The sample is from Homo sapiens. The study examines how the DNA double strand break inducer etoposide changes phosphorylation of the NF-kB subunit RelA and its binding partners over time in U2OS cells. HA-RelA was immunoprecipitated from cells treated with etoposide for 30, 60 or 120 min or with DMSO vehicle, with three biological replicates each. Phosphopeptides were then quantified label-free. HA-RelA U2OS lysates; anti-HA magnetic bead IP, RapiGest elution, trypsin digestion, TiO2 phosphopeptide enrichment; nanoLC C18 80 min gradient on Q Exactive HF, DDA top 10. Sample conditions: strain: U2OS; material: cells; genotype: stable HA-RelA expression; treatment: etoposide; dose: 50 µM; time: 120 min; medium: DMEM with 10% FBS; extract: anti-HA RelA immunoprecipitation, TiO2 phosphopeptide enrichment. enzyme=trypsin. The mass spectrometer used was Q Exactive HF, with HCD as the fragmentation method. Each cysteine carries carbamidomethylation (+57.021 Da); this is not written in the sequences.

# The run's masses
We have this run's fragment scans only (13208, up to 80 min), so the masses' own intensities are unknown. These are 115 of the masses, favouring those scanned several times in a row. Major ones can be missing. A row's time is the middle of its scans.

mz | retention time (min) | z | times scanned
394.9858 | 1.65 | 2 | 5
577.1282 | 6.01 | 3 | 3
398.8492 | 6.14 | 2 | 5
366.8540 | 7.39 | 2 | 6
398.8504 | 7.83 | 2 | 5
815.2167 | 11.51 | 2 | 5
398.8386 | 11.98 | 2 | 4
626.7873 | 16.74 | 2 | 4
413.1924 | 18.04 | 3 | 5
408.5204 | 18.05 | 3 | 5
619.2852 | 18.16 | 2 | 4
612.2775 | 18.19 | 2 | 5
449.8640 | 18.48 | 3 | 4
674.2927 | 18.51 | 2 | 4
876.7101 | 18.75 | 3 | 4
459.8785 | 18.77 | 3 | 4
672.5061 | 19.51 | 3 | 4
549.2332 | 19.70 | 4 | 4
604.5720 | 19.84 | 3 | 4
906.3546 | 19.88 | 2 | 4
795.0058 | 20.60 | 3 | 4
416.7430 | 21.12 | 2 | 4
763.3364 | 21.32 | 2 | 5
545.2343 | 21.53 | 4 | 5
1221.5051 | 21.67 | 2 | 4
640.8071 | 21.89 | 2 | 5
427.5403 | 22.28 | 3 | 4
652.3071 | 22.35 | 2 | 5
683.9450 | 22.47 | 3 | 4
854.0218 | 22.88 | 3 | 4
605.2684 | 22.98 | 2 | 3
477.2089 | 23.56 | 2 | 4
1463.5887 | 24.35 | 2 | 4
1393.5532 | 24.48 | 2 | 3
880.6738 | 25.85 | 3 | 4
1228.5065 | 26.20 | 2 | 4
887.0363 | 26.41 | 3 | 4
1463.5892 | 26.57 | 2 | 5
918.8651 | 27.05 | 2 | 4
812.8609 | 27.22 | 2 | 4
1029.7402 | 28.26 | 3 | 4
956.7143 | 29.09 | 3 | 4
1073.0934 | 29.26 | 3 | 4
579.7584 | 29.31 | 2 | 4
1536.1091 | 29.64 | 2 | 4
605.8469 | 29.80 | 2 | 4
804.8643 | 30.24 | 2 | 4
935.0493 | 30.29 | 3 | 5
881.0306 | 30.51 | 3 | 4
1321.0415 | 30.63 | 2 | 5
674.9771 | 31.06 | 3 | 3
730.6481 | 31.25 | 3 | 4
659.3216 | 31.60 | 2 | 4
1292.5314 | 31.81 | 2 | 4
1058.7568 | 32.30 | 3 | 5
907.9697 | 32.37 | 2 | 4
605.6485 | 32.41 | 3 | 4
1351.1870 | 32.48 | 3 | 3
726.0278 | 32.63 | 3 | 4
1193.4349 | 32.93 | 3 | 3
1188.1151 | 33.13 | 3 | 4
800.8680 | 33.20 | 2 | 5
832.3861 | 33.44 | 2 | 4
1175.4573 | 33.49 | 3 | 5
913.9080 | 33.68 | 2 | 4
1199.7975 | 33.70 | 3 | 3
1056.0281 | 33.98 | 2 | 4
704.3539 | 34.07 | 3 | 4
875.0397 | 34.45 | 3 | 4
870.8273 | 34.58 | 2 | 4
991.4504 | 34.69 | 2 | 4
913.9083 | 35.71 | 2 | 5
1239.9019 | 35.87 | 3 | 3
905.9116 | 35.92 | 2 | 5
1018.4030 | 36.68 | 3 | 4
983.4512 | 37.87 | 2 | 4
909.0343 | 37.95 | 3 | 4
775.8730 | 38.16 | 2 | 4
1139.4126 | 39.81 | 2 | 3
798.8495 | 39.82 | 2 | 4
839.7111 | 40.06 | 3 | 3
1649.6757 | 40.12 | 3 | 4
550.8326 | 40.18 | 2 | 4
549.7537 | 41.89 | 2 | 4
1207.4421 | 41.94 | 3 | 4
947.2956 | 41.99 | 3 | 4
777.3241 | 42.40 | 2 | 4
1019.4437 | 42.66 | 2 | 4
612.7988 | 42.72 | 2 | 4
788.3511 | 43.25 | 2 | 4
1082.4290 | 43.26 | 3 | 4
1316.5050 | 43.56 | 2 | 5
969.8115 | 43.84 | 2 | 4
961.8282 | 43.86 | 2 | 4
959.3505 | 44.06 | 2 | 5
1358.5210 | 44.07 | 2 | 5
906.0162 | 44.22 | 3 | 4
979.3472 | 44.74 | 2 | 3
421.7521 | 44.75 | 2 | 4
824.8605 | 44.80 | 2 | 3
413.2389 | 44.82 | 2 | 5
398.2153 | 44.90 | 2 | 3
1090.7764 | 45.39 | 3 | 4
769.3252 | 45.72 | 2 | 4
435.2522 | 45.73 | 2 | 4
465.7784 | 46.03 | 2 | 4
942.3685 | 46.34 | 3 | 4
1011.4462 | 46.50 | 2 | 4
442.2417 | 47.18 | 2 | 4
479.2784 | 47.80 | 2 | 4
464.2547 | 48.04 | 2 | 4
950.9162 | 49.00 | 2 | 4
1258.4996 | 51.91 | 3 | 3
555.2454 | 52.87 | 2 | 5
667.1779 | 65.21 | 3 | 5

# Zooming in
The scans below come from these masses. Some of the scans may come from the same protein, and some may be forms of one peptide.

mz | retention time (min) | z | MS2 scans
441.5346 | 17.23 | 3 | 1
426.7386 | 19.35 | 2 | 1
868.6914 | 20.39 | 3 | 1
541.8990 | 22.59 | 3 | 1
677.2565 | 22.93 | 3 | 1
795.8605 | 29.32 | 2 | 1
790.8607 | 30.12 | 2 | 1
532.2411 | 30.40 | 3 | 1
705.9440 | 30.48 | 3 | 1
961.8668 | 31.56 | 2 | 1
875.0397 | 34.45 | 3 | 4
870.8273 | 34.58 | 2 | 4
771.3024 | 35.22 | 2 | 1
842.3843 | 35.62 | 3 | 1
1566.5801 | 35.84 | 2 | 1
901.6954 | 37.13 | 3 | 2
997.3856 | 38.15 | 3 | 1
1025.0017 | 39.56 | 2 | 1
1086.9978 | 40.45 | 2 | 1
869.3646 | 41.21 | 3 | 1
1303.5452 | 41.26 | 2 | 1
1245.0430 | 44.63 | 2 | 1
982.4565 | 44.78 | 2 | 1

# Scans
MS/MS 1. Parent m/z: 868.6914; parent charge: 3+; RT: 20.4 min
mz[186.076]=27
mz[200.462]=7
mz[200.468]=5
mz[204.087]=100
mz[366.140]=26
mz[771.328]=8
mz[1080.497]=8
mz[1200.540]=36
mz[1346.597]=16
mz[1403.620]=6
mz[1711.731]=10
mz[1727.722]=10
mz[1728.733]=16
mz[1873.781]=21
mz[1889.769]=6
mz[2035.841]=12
Possible sequences: unidentified

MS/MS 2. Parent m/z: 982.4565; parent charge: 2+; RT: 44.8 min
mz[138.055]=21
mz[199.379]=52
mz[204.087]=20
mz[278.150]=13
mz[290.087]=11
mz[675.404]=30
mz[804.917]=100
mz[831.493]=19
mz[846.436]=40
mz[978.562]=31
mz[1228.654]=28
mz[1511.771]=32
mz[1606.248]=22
Possible sequences:
* SST(+79.97)PPGESYFGVSSLQLK: 55%
* S(+79.97)STPPGESYFGVSSLQLK: 20%
* SS(+79.97)TPPGESYFGVSSLQLK: 10%
These differ only in where the modification sits.
Protein: Serine/arginine repetitive matrix protein 2 (SRRM2, Q9UQ35)
Annotated peaks (best match):
  675.404 y6
  804.917 y15++
  831.493 y8
  846.436 y16-H3PO4++
  978.562 y9
  1228.654 y11
  1511.771 y14

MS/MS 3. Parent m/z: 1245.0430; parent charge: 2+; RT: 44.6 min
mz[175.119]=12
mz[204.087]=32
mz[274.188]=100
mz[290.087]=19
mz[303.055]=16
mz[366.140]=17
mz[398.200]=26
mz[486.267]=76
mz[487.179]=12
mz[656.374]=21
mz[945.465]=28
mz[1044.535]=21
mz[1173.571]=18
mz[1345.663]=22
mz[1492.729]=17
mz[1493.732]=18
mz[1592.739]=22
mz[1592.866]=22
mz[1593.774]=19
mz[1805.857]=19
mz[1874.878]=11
Possible sequences:
* GSSDAVS(+79.97)PDTFTAEVSSDAVPDVR: 80%
* GSS(+79.97)DAVSPDTFTAEVSSDAVPDVR: 10%
* GS(+79.97)SDAVSPDTFTAEVSSDAVPDVR: 10%
These differ only in where the modification sits.
Protein: Cell division cycle-associated protein 2 (CDCA2, Q69YH5)
Annotated peaks (best match):
  175.119 y1
  274.188 y2
  486.267 y4
  656.374 y6
  945.465 y9
  1044.535 y10
  1173.571 y11
  1345.663 y13
  1492.729 y14
  1493.732 y14 isotope
  1593.774 y15
  1805.857 y17
  1874.878 y18-H3PO4

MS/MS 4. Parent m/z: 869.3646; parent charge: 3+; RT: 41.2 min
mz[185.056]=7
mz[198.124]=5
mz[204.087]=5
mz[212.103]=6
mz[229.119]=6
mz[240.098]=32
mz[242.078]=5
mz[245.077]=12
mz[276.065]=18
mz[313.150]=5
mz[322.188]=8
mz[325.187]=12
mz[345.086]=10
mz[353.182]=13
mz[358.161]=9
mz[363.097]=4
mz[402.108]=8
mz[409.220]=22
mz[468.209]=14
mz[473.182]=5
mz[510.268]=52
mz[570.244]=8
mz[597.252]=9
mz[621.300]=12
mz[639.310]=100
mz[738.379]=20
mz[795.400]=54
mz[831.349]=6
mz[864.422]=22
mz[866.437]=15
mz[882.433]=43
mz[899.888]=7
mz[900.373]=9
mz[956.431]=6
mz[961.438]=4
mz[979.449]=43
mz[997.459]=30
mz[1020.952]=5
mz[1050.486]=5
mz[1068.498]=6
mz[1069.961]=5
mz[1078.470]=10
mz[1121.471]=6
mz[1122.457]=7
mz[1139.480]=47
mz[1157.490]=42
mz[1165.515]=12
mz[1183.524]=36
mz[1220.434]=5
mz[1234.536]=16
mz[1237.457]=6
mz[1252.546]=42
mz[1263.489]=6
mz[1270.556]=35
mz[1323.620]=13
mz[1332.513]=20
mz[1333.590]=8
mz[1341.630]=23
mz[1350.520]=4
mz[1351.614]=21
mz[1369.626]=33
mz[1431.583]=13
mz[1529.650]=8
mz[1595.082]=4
Possible sequences:
* (-17.03)-QQIDELRDSDSVCDS(+79.97)GVETSFR: 80%
* (-17.03)-QQIDELRDSDS(+79.97)VCDSGVETSFR: 15%
* (-17.03)-QQIDELRDS(+79.97)DSVCDSGVETSFR: 5%
These differ only in where the modification sits.
Protein: Nuclear factor NF-kappa-B p105 subunit (NFKB1, P19838)
Annotated peaks (best match):
  212.103 a2
  229.119 internal ID
  240.098 b2
  245.077 internal DE
  276.065 internal CD
  322.188 y2
  325.187 a3
  353.182 b3
  358.161 internal IDE
  409.220 y3
  468.209 b4
  510.268 y4
  570.244 y10-H3PO4++
  597.252 b5
  621.300 y5-H2O
  639.310 y5
  738.379 y6
  795.400 y7
  864.422 y8-H3PO4
  866.437 b7
  899.888 y16-H3PO4++
  956.431 y17-H3PO4++
  979.449 y9-H3PO4
  1020.952 y18-H3PO4++
  1050.486 b9-H2O
  1068.498 b9
  1078.470 y19-H3PO4++
  1139.480 y10-H3PO4
  1165.515 b10-H2O
  1183.524 b10
  1220.434 y10-NH3
  1237.457 y10
  1252.546 b11-H2O
  1270.556 b11
  1341.630 a12
  1351.614 b12-H2O
  1369.626 b12
  1529.650 b13

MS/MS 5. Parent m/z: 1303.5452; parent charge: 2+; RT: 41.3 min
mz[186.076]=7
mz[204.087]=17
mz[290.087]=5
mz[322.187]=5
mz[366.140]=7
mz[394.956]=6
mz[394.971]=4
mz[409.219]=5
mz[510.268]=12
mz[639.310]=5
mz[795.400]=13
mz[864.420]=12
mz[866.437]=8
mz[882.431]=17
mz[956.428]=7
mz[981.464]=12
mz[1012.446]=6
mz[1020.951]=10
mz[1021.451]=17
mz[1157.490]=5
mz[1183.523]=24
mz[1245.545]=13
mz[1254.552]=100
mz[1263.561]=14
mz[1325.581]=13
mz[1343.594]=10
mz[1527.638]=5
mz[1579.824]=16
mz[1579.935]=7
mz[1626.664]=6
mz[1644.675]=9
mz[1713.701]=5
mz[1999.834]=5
Possible sequences:
* (-17.03)-QQIDELRDSDS(+79.97)VCDSGVETSFR: 80%
* (-17.03)-QQIDELRDSDSVCDS(+79.97)GVETSFR: 10%
* (-17.03)-QQIDELRDS(+79.97)DSVCDSGVETSFR: 5%
These differ only in where the modification sits.
Protein: Nuclear factor NF-kappa-B p105 subunit (NFKB1, P19838)
Annotated peaks (best match):
  322.187 y2
  409.219 y3
  510.268 y4
  639.310 y5
  795.400 y7
  864.420 y8-H2O
  866.437 b7
  882.431 y8
  956.428 y17-H3PO4++
  981.464 b8
  1020.951 y18-H3PO4++
  1021.451 y18-H3PO4++ isotope
  1157.490 y10
  1183.523 b10
  1254.552 parent-H3PO4++
  1325.581 y12-H3PO4
  1527.638 y14-H3PO4
  1626.664 b14-H3PO4
  1713.701 b15-H3PO4

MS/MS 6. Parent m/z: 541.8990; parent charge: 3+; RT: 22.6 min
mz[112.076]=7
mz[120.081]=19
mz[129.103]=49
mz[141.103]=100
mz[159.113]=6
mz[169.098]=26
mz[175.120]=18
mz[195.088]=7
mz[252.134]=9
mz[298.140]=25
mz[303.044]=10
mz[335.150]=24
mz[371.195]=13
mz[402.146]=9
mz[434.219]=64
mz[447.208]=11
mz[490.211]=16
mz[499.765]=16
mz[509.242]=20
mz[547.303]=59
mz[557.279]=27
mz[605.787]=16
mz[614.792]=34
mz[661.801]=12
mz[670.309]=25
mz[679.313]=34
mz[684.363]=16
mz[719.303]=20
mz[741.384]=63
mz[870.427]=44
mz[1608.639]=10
Possible sequences:
* S(+79.97)VEDDKEGHLVCR: 99%
Protein: Dual specificity protein kinase CLK3 (CLK3, P49761)
Annotated peaks:
  169.098 b2-H3PO4
  175.120 y1
  195.088 internal GH
  298.140 b3-H3PO4
  335.150 y2
  371.195 y6++
  434.219 y3
  490.211 b9-H3PO4++
  499.765 y8++
  509.242 parent-H3PO4+++
  547.303 y4
  557.279 y9++
  605.787 y10-H2O++
  614.792 y10++
  670.309 y11-H2O++
  679.313 y11++
  684.363 y5
  741.384 y6
  870.427 y7

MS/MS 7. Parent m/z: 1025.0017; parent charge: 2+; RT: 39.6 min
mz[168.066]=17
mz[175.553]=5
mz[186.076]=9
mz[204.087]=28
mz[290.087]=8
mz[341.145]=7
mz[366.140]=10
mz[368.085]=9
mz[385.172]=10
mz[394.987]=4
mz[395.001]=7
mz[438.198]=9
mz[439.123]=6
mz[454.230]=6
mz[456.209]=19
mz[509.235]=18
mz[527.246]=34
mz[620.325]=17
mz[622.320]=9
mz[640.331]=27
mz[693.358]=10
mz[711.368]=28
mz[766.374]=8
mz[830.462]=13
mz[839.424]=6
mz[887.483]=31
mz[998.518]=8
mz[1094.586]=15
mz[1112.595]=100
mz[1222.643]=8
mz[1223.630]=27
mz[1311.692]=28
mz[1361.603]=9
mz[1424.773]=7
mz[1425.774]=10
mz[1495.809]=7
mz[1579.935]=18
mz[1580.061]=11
Possible sequences:
* S(+79.97)VSEAALAQPQGPLGTDSLK: 45%
* SVS(+79.97)EAALAQPQGPLGTDSLK: 40%
These differ only in where the modification sits.
Protein: Hormone-sensitive lipase (LIPE, Q05469)
Annotated peaks (best match):
  385.172 b4-H3PO4
  456.209 b5-H3PO4
  527.246 b6-H3PO4
  620.325 y6
  640.331 b7-H3PO4
  711.368 b8-H3PO4
  830.462 y8
  839.424 b9-H3PO4
  887.483 y9
  998.518 y10-NH3
  1094.586 y11-H2O
  1112.595 y11
  1222.643 y12-H2O
  1223.630 y12-NH3
  1311.692 y13
  1424.773 y14
  1425.774 y14 isotope
  1495.809 y15

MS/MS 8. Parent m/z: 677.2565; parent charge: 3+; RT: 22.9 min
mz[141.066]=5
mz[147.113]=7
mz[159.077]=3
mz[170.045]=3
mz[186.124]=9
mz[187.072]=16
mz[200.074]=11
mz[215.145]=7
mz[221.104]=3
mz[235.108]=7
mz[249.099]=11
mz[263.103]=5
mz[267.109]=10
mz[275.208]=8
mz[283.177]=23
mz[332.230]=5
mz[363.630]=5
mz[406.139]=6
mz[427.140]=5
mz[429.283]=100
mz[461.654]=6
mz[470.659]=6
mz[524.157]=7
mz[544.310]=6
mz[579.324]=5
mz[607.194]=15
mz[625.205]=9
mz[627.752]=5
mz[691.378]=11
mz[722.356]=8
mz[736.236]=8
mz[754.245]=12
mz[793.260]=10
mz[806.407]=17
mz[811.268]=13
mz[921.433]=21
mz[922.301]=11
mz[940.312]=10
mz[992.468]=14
Possible sequences:
* EHCDT(+79.97)EGEADDFDPGKK: 99%
Protein: Bromodomain-containing protein 9 (BRD9, Q9H8M2)
Annotated peaks:
  147.113 y1
  159.077 internal EG-CO
  186.124 internal GK
  187.072 internal EG
  215.145 y4++
  235.108 internal DF-CO
  249.099 b2-H2O
  263.103 internal DF
  267.109 b2
  275.208 y2
  283.177 internal PGK
  332.230 y3
  406.139 b7-H3PO4++
  427.140 b3
  429.283 y4
  470.659 b8-H3PO4++
  524.157 b4-H2O
  544.310 y5
  625.205 b5-H3PO4
  691.378 y6
  754.245 b6-H3PO4
  806.407 y7
  811.268 b7-H3PO4
  921.433 y8
  940.312 b8-H3PO4
  992.468 y9

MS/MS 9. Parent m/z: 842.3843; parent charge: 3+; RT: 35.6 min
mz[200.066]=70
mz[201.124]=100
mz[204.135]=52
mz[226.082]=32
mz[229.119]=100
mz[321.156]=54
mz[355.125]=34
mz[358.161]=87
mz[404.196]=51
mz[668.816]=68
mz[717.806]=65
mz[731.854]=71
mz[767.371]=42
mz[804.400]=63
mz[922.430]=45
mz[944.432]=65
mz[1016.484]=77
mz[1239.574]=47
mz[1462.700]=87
Possible sequences:
* DLELPS(+79.97)QEAPSFQGTESPKPCK: 60%
Protein: Inactive rhomboid protein 2 (RHBDF2, Q6PJF5), if the peptide is right
Annotated peaks:
  201.124 a2
  229.119 b2
  358.161 b3
  404.196 y3
  731.854 y13++
  767.371 y14++
  1462.700 y13

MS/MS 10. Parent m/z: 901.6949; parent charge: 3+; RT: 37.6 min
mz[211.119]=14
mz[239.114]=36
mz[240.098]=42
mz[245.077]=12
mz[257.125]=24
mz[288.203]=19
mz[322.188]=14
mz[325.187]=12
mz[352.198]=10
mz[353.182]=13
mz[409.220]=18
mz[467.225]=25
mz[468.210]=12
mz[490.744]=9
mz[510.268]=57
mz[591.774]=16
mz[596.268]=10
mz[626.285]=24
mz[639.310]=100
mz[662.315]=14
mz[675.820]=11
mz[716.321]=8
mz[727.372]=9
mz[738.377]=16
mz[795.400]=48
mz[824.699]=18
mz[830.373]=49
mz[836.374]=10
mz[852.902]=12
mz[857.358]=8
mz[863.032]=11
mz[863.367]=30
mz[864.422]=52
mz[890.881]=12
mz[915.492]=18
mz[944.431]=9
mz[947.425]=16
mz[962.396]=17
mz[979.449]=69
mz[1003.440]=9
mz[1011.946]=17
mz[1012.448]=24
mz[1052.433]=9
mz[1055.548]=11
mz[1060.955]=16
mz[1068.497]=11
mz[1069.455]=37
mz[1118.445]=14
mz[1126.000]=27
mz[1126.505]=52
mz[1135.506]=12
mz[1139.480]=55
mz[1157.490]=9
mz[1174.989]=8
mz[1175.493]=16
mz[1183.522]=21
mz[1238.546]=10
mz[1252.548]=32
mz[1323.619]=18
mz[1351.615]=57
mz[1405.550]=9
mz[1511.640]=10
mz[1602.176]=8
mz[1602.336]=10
Possible sequences:
* QQIDELRDSDS(+79.97)VCDS(+79.97)GVETSFR: 90%
* QQIDELRDS(+79.97)DSVCDS(+79.97)GVETSFR: 10%
These differ only in where the modification sits.
Protein: Nuclear factor NF-kappa-B p105 subunit (NFKB1, P19838)
Annotated peaks (best match):
  239.114 b2-H2O
  240.098 b2-NH3
  245.077 internal DE
  257.125 b2
  322.188 y2
  352.198 b3-H2O
  353.182 b3-NH3
  409.220 y3
  467.225 b4-H2O
  468.210 b4-NH3
  490.744 b8-H2O++
  510.268 y4
  591.774 b10-H2O++
  596.268 b5-H2O
  639.310 y5
  738.377 y6
  795.400 y7
  864.422 y8-H3PO4
  962.396 y8
  979.449 y9-H3PO4
  1068.497 b9-NH3
  1118.445 y19-H3PO4++
  1139.480 y10-H3PO4
  1174.989 y20-H3PO4++
  1175.493 y20-H3PO4++ isotope
  1183.522 b10-NH3
  1238.546 y11-H3PO4
  1405.550 y12-H3PO4

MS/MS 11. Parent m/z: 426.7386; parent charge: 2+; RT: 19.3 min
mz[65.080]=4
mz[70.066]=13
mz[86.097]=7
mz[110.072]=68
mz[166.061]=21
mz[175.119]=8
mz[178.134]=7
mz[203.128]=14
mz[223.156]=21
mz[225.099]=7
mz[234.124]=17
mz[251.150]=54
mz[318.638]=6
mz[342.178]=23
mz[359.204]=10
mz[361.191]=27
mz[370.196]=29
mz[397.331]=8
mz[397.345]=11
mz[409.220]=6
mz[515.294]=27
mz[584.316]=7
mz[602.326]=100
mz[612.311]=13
Possible sequences:
* LHSGVPSR: 95%
Annotated peaks:
  70.066 imm(P)
  86.097 imm(L/I)
  110.072 imm(H)
  175.119 y1
  223.156 a2
  225.099 internal HS
  251.150 b2
  342.178 y3-NH3
  359.204 y3
  361.191 y7-H2O++
  370.196 y7++
  515.294 y5
  584.316 y6-H2O
  602.326 y6

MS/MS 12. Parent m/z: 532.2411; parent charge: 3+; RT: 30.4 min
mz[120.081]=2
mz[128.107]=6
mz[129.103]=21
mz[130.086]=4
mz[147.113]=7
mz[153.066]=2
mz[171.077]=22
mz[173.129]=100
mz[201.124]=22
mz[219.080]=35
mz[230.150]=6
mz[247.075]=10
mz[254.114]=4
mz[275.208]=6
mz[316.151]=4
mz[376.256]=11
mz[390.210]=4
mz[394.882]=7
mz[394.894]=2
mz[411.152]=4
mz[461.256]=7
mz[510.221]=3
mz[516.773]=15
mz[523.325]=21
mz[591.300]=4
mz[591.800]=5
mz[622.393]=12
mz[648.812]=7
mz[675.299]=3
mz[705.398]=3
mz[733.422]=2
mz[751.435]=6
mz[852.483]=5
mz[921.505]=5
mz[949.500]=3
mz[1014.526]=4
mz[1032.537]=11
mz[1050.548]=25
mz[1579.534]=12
Possible sequences:
* TVDMES(+79.97)TEVFTKK: 95%
Protein: Alpha-S2-casein (CSN1S2, P02663, Bos taurus), a common contaminant
Annotated peaks:
  120.081 imm(F)
  129.103 y1-H2O
  130.086 y1-NH3
  147.113 y1
  173.129 a2
  201.124 b2
  219.080 internal DM-CO
  230.150 internal TK
  247.075 internal DM
  275.208 y2
  316.151 b3
  376.256 y3
  461.256 y8-H3PO4++
  523.325 y4
  591.300 y10-H3PO4++
  591.800 y10-H3PO4++ isotope
  622.393 y5
  648.812 y11-H3PO4++
  733.422 y6-H2O
  751.435 y6
  852.483 y7
  921.505 y8-H3PO4
  1050.548 y9-H3PO4

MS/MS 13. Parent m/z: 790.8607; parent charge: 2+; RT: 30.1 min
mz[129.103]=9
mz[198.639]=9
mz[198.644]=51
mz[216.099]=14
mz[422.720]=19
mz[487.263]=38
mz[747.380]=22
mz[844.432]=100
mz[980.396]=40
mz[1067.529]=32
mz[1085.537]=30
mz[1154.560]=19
Possible sequences:
* AGSIS(+79.97)PGSPPYPQSR: 80%
* AGSISPGS(+79.97)PPYPQSR: 5%
These differ only in where the modification sits.
Protein: Tensin-2 (TNS2, Q63HR2)
Annotated peaks (best match):
  216.099 b3
  422.720 y7++
  487.263 y4
  747.380 y6
  844.432 y7
  1067.529 y10-H2O
  1085.537 y10
  1154.560 y11-H3PO4

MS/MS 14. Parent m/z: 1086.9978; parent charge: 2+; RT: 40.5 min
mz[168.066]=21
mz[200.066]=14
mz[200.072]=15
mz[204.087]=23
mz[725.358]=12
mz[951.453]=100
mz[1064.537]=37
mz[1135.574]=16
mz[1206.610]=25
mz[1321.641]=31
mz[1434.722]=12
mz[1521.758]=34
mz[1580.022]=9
Possible sequences:
* NSSS(+79.97)PVSLDAALPESSNVYR: 60%
* NSS(+79.97)SPVSLDAALPESSNVYR: 15%
* NS(+79.97)SSPVSLDAALPESSNVYR: 15%
These differ only in where the modification sits.
Protein: Ubiquitin carboxyl-terminal hydrolase 54 (USP54, Q70EL1)
Annotated peaks (best match):
  725.358 y6
  951.453 y8
  1064.537 y9
  1135.574 y10
  1206.610 y11
  1321.641 y12
  1434.722 y13
  1521.758 y14

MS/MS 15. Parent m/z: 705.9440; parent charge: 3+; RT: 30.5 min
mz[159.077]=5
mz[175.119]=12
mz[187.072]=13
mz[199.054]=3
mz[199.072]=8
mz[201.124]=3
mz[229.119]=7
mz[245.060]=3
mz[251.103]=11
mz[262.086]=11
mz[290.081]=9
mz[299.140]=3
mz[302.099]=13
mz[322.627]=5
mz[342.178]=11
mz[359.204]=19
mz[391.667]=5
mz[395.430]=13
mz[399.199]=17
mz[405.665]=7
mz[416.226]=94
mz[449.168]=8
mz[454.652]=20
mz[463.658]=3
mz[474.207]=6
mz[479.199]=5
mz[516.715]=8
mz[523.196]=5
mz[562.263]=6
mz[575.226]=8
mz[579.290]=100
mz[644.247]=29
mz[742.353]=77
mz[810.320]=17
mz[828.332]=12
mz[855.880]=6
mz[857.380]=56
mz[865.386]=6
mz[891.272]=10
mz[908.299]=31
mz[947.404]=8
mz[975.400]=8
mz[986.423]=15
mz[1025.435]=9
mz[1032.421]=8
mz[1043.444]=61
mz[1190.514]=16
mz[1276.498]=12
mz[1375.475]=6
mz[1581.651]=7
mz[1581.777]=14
Possible sequences:
* CEERS(+79.97)PSFGEDYYGPSR: 99%
Protein: Dual specificity protein kinase CLK3 (CLK3, P49761)
Annotated peaks:
  159.077 internal GE-CO
  175.119 y1
  187.072 internal GE
  262.086 a2
  290.081 b2
  302.099 internal GED
  322.627 b5-H3PO4++
  342.178 y3-NH3
  359.204 y3
  399.199 y4-NH3
  416.226 y4
  449.168 internal FGED
  454.652 b7-H2O++
  463.658 b7++
  516.715 b9-H3PO4++
  562.263 y5-NH3
  575.226 b4
  579.290 y5
  644.247 b5-H3PO4
  742.353 y6
  828.332 b7-H3PO4
  857.380 y7
  908.299 b7-H2O
  975.400 b8-H3PO4
  986.423 y8
  1025.435 y9-H2O
  1032.421 b9-H3PO4
  1043.444 y9
  1190.514 y10
  1276.498 b11-H3PO4

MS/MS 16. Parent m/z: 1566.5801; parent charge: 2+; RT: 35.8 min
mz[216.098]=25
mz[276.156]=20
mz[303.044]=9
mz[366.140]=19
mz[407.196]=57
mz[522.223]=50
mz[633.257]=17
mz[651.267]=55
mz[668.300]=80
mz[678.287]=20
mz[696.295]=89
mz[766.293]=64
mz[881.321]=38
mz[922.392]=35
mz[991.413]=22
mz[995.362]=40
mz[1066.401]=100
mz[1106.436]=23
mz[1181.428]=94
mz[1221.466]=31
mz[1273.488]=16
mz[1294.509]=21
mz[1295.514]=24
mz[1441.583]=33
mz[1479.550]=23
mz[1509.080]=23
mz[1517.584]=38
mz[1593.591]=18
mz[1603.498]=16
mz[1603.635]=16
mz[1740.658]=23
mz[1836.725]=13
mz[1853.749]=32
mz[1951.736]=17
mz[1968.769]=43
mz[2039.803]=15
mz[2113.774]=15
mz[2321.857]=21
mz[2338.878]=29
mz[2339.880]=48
Possible sequences:
* SQLDDHPES(+79.97)DDEENFIDANDDEDMEK: 99%
Protein: CCAAT/enhancer-binding protein zeta (CEBPZ, Q03701)
Annotated peaks:
  216.098 b2
  276.156 y2
  407.196 y3
  522.223 y4
  633.257 y5-H2O
  651.267 y5
  668.300 a6
  678.287 b6-H2O
  696.295 b6
  766.293 y6
  881.321 y7
  922.392 b8
  991.413 b9-H3PO4
  995.362 y8
  1066.401 y9
  1106.436 b10-H3PO4
  1181.428 y10
  1221.466 b11-H3PO4
  1294.509 y11
  1295.514 y11 isotope
  1441.583 y12
  1479.550 b13-H3PO4
  1517.584 parent-H3PO4++
  1593.591 b14-H3PO4
  1740.658 b15-H3PO4
  1853.749 b16-H3PO4
  1951.736 b16
  1968.769 b17-H3PO4
  2039.803 b18-H3PO4
  2338.878 y20-H3PO4
  2339.880 y20-H3PO4 isotope

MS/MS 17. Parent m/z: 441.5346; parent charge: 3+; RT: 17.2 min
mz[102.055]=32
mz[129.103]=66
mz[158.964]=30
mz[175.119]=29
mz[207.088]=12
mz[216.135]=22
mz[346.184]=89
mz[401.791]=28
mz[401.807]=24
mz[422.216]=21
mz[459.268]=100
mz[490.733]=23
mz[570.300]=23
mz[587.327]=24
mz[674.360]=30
Possible sequences:
* SKS(+79.97)HESQLGNR: 70%
* S(+79.97)KSHESQLGNR: 25%
These differ only in where the modification sits.
Protein: Kinase suppressor of Ras 1 (KSR1, Q8IVT5)
Annotated peaks (best match):
  102.055 imm(E)
  175.119 y1
  216.135 b2
  346.184 y3
  422.216 b4-H3PO4
  459.268 y4
  570.300 y5-NH3
  587.327 y5
  674.360 y6

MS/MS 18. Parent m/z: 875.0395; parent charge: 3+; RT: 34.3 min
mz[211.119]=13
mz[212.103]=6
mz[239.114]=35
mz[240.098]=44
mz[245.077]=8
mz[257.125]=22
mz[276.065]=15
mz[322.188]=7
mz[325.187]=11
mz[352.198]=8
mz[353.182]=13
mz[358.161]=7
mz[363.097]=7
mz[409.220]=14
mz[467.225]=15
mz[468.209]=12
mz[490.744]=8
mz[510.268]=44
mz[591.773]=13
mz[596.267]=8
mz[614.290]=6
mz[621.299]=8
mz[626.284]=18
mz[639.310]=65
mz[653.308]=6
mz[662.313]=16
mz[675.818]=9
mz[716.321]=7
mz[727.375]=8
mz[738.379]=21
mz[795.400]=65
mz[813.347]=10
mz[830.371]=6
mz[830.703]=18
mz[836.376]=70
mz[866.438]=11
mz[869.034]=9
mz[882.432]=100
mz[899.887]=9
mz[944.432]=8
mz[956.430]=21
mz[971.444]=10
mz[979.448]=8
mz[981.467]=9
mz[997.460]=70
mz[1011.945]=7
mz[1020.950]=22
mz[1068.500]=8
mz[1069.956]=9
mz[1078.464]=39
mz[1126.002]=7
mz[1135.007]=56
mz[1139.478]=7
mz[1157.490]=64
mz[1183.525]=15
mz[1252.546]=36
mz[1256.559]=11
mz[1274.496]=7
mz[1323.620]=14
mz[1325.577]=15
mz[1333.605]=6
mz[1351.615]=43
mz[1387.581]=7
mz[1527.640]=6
Relative to scan 10, this peptide measures about 79.97 Da lighter. The peaks in common include that scan's b2, y2, y3, y4, y5, y6 and y7. Shifted by that mass: scan 10's y8 to 882.432.
Possible sequences:
* QQIDELRDSDS(+79.97)VCDSGVETSFR: 90%
* QQIDELRDS(+79.97)DSVCDSGVETSFR: 10%
These differ only in where the modification sits.
Protein: Nuclear factor NF-kappa-B p105 subunit (NFKB1, P19838)
Annotated peaks (best match):
  239.114 b2-H2O
  240.098 b2-NH3
  245.077 internal DE
  257.125 b2
  276.065 internal CD
  322.188 y2
  352.198 b3-H2O
  353.182 b3-NH3
  358.161 internal IDE
  363.097 internal CDS
  409.220 y3
  467.225 b4-H2O
  468.209 b4-NH3
  490.744 b8-H2O++
  510.268 y4
  591.773 b10-H2O++
  596.267 b5-H2O
  621.299 y5-H2O
  639.310 y5
  738.379 y6
  795.400 y7
  866.438 b7-NH3
  869.034 parent-H2O+++
  882.432 y8
  899.887 y16-H3PO4++
  956.430 y17-H3PO4++
  979.448 y9-H2O
  981.467 b8-NH3
  997.460 y9
  1020.950 y18-H3PO4++
  1068.500 b9-NH3
  1078.464 y19-H3PO4++
  1135.007 y20-H3PO4++
  1139.478 y10-H2O
  1157.490 y10
  1183.525 b10-NH3
  1256.559 y11
  1325.577 y12-H3PO4
  1527.640 y14-H3PO4

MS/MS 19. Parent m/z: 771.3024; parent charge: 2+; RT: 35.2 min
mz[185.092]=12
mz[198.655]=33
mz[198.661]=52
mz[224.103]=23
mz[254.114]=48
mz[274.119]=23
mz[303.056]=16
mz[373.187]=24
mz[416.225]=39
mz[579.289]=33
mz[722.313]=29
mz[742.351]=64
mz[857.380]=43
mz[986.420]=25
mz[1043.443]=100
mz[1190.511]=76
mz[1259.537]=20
Relative to scan 15, the neutral mass is about 574.22 Da lighter. Shared peaks include scan 15's y4, y5, y6, y7, y8, y9 and y10.
Possible sequences:
* SPS(+79.97)FGEDYYGPSR: 95%
Protein: Dual specificity protein kinase CLK3 (CLK3, P49761)
Annotated peaks:
  185.092 b2
  254.114 b3-H3PO4
  416.225 y4
  579.289 y5
  722.313 parent-H3PO4++
  742.351 y6
  857.380 y7
  986.420 y8
  1043.443 y9
  1190.511 y10
  1259.537 y11-H3PO4

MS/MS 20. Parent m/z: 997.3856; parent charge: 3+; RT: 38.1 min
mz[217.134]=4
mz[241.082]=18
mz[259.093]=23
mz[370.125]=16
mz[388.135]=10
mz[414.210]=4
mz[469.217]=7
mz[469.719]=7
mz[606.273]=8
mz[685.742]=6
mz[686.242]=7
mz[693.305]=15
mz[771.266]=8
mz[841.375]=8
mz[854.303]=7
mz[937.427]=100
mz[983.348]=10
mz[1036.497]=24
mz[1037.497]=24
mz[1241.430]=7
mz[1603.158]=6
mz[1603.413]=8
Possible sequences:
* RSS(+79.97)TSGDT(+79.97)EEEEEEEVVPFSSDEQK: 20%
* RSSTS(+79.97)GDT(+79.97)EEEEEEEVVPFSSDEQK: 20%
* RS(+79.97)STSGDT(+79.97)EEEEEEEVVPFSSDEQK: 20%
* RSST(+79.97)SGDT(+79.97)EEEEEEEVVPFSSDEQK: 10%
These differ only in where the modification sits.
Protein: Zinc finger protein 185 (ZNF185, O15231), if the peptide is right
Annotated peaks (best match):
  241.082 internal EE-H2O
  259.093 internal EE
  370.125 internal EEE-H2O
  388.135 internal EEE
  414.210 b4-H3PO4
  469.217 y8++
  469.719 y8++ isotope
  606.273 y5
  685.742 b12-H3PO4++
  686.242 b12-H3PO4++ isotope
  693.305 y6
  771.266 b7
  854.303 b8-H3PO4
  937.427 y8
  983.348 b9-H3PO4
  1036.497 y9
  1037.497 y9 isotope
  1241.430 b11-H3PO4

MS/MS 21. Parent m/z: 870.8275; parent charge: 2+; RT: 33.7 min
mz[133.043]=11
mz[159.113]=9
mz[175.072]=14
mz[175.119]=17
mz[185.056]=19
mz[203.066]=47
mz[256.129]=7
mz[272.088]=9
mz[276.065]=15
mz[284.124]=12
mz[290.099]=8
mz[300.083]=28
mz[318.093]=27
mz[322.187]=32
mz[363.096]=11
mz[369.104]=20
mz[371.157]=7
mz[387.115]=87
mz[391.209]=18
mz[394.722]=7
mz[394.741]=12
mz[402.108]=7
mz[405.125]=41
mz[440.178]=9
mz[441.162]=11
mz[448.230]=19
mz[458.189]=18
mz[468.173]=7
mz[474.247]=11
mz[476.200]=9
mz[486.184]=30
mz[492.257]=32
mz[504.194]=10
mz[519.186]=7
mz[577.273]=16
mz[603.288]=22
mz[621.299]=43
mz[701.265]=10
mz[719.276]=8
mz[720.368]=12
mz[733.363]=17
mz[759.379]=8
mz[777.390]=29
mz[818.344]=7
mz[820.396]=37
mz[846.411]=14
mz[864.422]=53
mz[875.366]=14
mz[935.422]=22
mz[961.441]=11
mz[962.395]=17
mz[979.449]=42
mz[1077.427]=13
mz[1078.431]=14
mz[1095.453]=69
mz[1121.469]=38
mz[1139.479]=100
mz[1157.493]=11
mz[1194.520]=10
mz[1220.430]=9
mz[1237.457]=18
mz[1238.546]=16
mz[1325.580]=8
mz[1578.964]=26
Possible sequences:
* DSDSVCDSGVETS(+79.97)FR: 98%
Protein: Nuclear factor NF-kappa-B p105 subunit (NFKB1, P19838)
Annotated peaks:
  133.043 imm(C(cam))
  175.072 a2
  175.119 y1
  185.056 b2-H2O
  203.066 b2
  276.065 internal CD
  290.099 a3
  300.083 b3-H2O
  318.093 b3
  322.187 y2
  363.096 internal CDS
  387.115 b4-H2O
  391.209 y3-H3PO4
  405.125 b4
  476.200 a5
  486.184 b5-H2O
  492.257 y4-H3PO4
  504.194 b5
  621.299 y5-H3PO4
  701.265 y5-H2O
  719.276 y5
  720.368 y6-H3PO4
  777.390 y7-H3PO4
  818.344 y6
  864.422 y8-H3PO4
  875.366 y7
  962.395 y8
  979.449 y9-H3PO4
  1077.427 y9
  1078.431 y9 isotope
  1139.479 y10-H3PO4
  1220.430 y10-NH3
  1237.457 y10
  1238.546 y11-H3PO4
  1325.580 y12-H3PO4

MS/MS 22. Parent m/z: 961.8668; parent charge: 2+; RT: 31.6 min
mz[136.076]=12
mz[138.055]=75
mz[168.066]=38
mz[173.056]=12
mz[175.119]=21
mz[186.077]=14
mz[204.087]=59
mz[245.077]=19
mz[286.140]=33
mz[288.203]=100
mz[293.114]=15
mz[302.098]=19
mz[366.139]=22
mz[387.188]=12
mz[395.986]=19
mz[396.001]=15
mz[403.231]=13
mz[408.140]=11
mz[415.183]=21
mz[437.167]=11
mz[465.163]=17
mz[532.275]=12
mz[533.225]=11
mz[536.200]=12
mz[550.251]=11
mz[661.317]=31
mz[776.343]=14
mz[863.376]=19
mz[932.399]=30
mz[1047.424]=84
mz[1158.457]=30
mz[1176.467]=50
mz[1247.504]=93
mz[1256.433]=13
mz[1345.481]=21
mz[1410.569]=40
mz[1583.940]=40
Possible sequences:
* IGDEYAEDS(+79.97)SDEEDIR: 95%
Protein: Ribosome biogenesis protein BOP1 (BOP1, Q14137)
Annotated peaks:
  136.076 imm(Y)
  173.056 internal GD
  175.119 y1
  245.077 internal DE
  286.140 b3
  288.203 y2
  293.114 internal EY
  302.098 internal GDE
  387.188 a4
  403.231 y3
  408.140 internal DEY
  415.183 b4
  465.163 internal GDEY
  532.275 y4
  661.317 y5
  776.343 y6
  863.376 y7
  932.399 y8-H3PO4
  1047.424 y9-H3PO4
  1176.467 y10-H3PO4
  1247.504 y11-H3PO4
  1256.433 y10-H2O
  1345.481 y11
  1410.569 y12-H3PO4

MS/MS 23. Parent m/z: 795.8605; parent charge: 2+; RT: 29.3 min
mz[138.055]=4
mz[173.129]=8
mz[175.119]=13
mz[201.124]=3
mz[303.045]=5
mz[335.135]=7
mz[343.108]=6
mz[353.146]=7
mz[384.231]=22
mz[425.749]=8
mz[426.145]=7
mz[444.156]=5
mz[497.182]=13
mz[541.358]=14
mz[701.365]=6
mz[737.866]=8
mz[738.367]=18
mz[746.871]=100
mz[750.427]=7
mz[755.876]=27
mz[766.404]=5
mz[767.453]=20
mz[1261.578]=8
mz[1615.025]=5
Possible sequences:
* (-17.03)-QACTAQT(+79.97)PEPLRR: 99%
Protein: Ras GTPase-activating-like protein IQGAP3 (IQGAP3, Q86VI3)
Annotated peaks:
  175.119 y1
  343.108 b3
  384.231 y6++
  425.749 y7-H3PO4++
  426.145 b4-H2O
  444.156 b4
  497.182 b5-H2O
  541.358 y4
  746.871 parent-H3PO4++
  750.427 y6-NH3
  767.453 y6

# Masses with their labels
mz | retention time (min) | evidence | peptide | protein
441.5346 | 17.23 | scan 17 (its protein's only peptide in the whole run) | SKS(+79.97)HESQLGNR (site uncertain) | KSR1 (rests on one peptide)
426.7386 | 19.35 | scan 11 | LHSGVPSR | -
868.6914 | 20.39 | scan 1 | unknown | -
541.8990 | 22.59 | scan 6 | S(+79.97)VEDDKEGHLVCR | CLK3
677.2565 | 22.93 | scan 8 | EHCDT(+79.97)EGEADDFDPGKK | BRD9
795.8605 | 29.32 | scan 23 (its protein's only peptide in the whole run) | (-17.03)-QACTAQT(+79.97)PEPLRR | IQGAP3 (rests on one peptide)
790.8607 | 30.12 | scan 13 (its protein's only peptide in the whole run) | AGSIS(+79.97)PGSPPYPQSR (site uncertain) | TNS2 (rests on one peptide)
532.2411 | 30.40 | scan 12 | TVDMES(+79.97)TEVFTKK | CSN1S2 of Bos taurus, a contaminant
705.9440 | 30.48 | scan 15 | CEERS(+79.97)PSFGEDYYGPSR | CLK3
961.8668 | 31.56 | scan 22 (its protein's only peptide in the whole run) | IGDEYAEDS(+79.97)SDEEDIR | BOP1 (rests on one peptide)
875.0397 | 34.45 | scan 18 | QQIDELRDSDS(+79.97)VCDSGVETSFR (site uncertain) | NFKB1
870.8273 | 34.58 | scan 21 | DSDSVCDSGVETS(+79.97)FR | NFKB1
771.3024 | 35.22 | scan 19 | SPS(+79.97)FGEDYYGPSR | CLK3
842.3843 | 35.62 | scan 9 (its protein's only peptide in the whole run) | DLELPS(+79.97)QEAPSFQGTESPKPCK (uncertain) | RHBDF2, if the peptide is right (rests on one peptide)
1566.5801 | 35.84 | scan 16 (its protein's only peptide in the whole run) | SQLDDHPES(+79.97)DDEENFIDANDDEDMEK | CEBPZ (rests on one peptide)
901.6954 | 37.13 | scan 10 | QQIDELRDSDS(+79.97)VCDS(+79.97)GVETSFR (site uncertain) | NFKB1
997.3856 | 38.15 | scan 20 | RSS(+79.97)TSGDT(+79.97)EEEEEEEVVPFSSDEQK (only a guess) | ZNF185, if the peptide is right
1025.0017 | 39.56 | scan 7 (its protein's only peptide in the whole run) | S(+79.97)VSEAALAQPQGPLGTDSLK (site uncertain) | LIPE (rests on one peptide)
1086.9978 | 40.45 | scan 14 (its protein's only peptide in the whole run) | NSSS(+79.97)PVSLDAALPESSNVYR (site uncertain) | USP54 (rests on one peptide)
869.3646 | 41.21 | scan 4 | (-17.03)-QQIDELRDSDSVCDS(+79.97)GVETSFR (site uncertain) | NFKB1
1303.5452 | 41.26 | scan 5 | (-17.03)-QQIDELRDSDS(+79.97)VCDSGVETSFR (site uncertain) | NFKB1
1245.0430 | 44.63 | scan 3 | GSSDAVS(+79.97)PDTFTAEVSSDAVPDVR (site uncertain) | CDCA2
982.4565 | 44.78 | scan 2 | SST(+79.97)PPGESYFGVSSLQLK (site uncertain) | SRRM2

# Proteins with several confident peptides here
- Scans 4, 5, 10, 18 and 21: 2 peptides of Nuclear factor NF-kappa-B p105 subunit (NFKB1, P19838). These scans cover residues 913-934 of its 968 residues.
- Scans 6, 15 and 19: 3 peptides of Dual specificity protein kinase CLK3 (CLK3, P49761). These scans cover residues 72-88 and 135-147 of its 490 residues.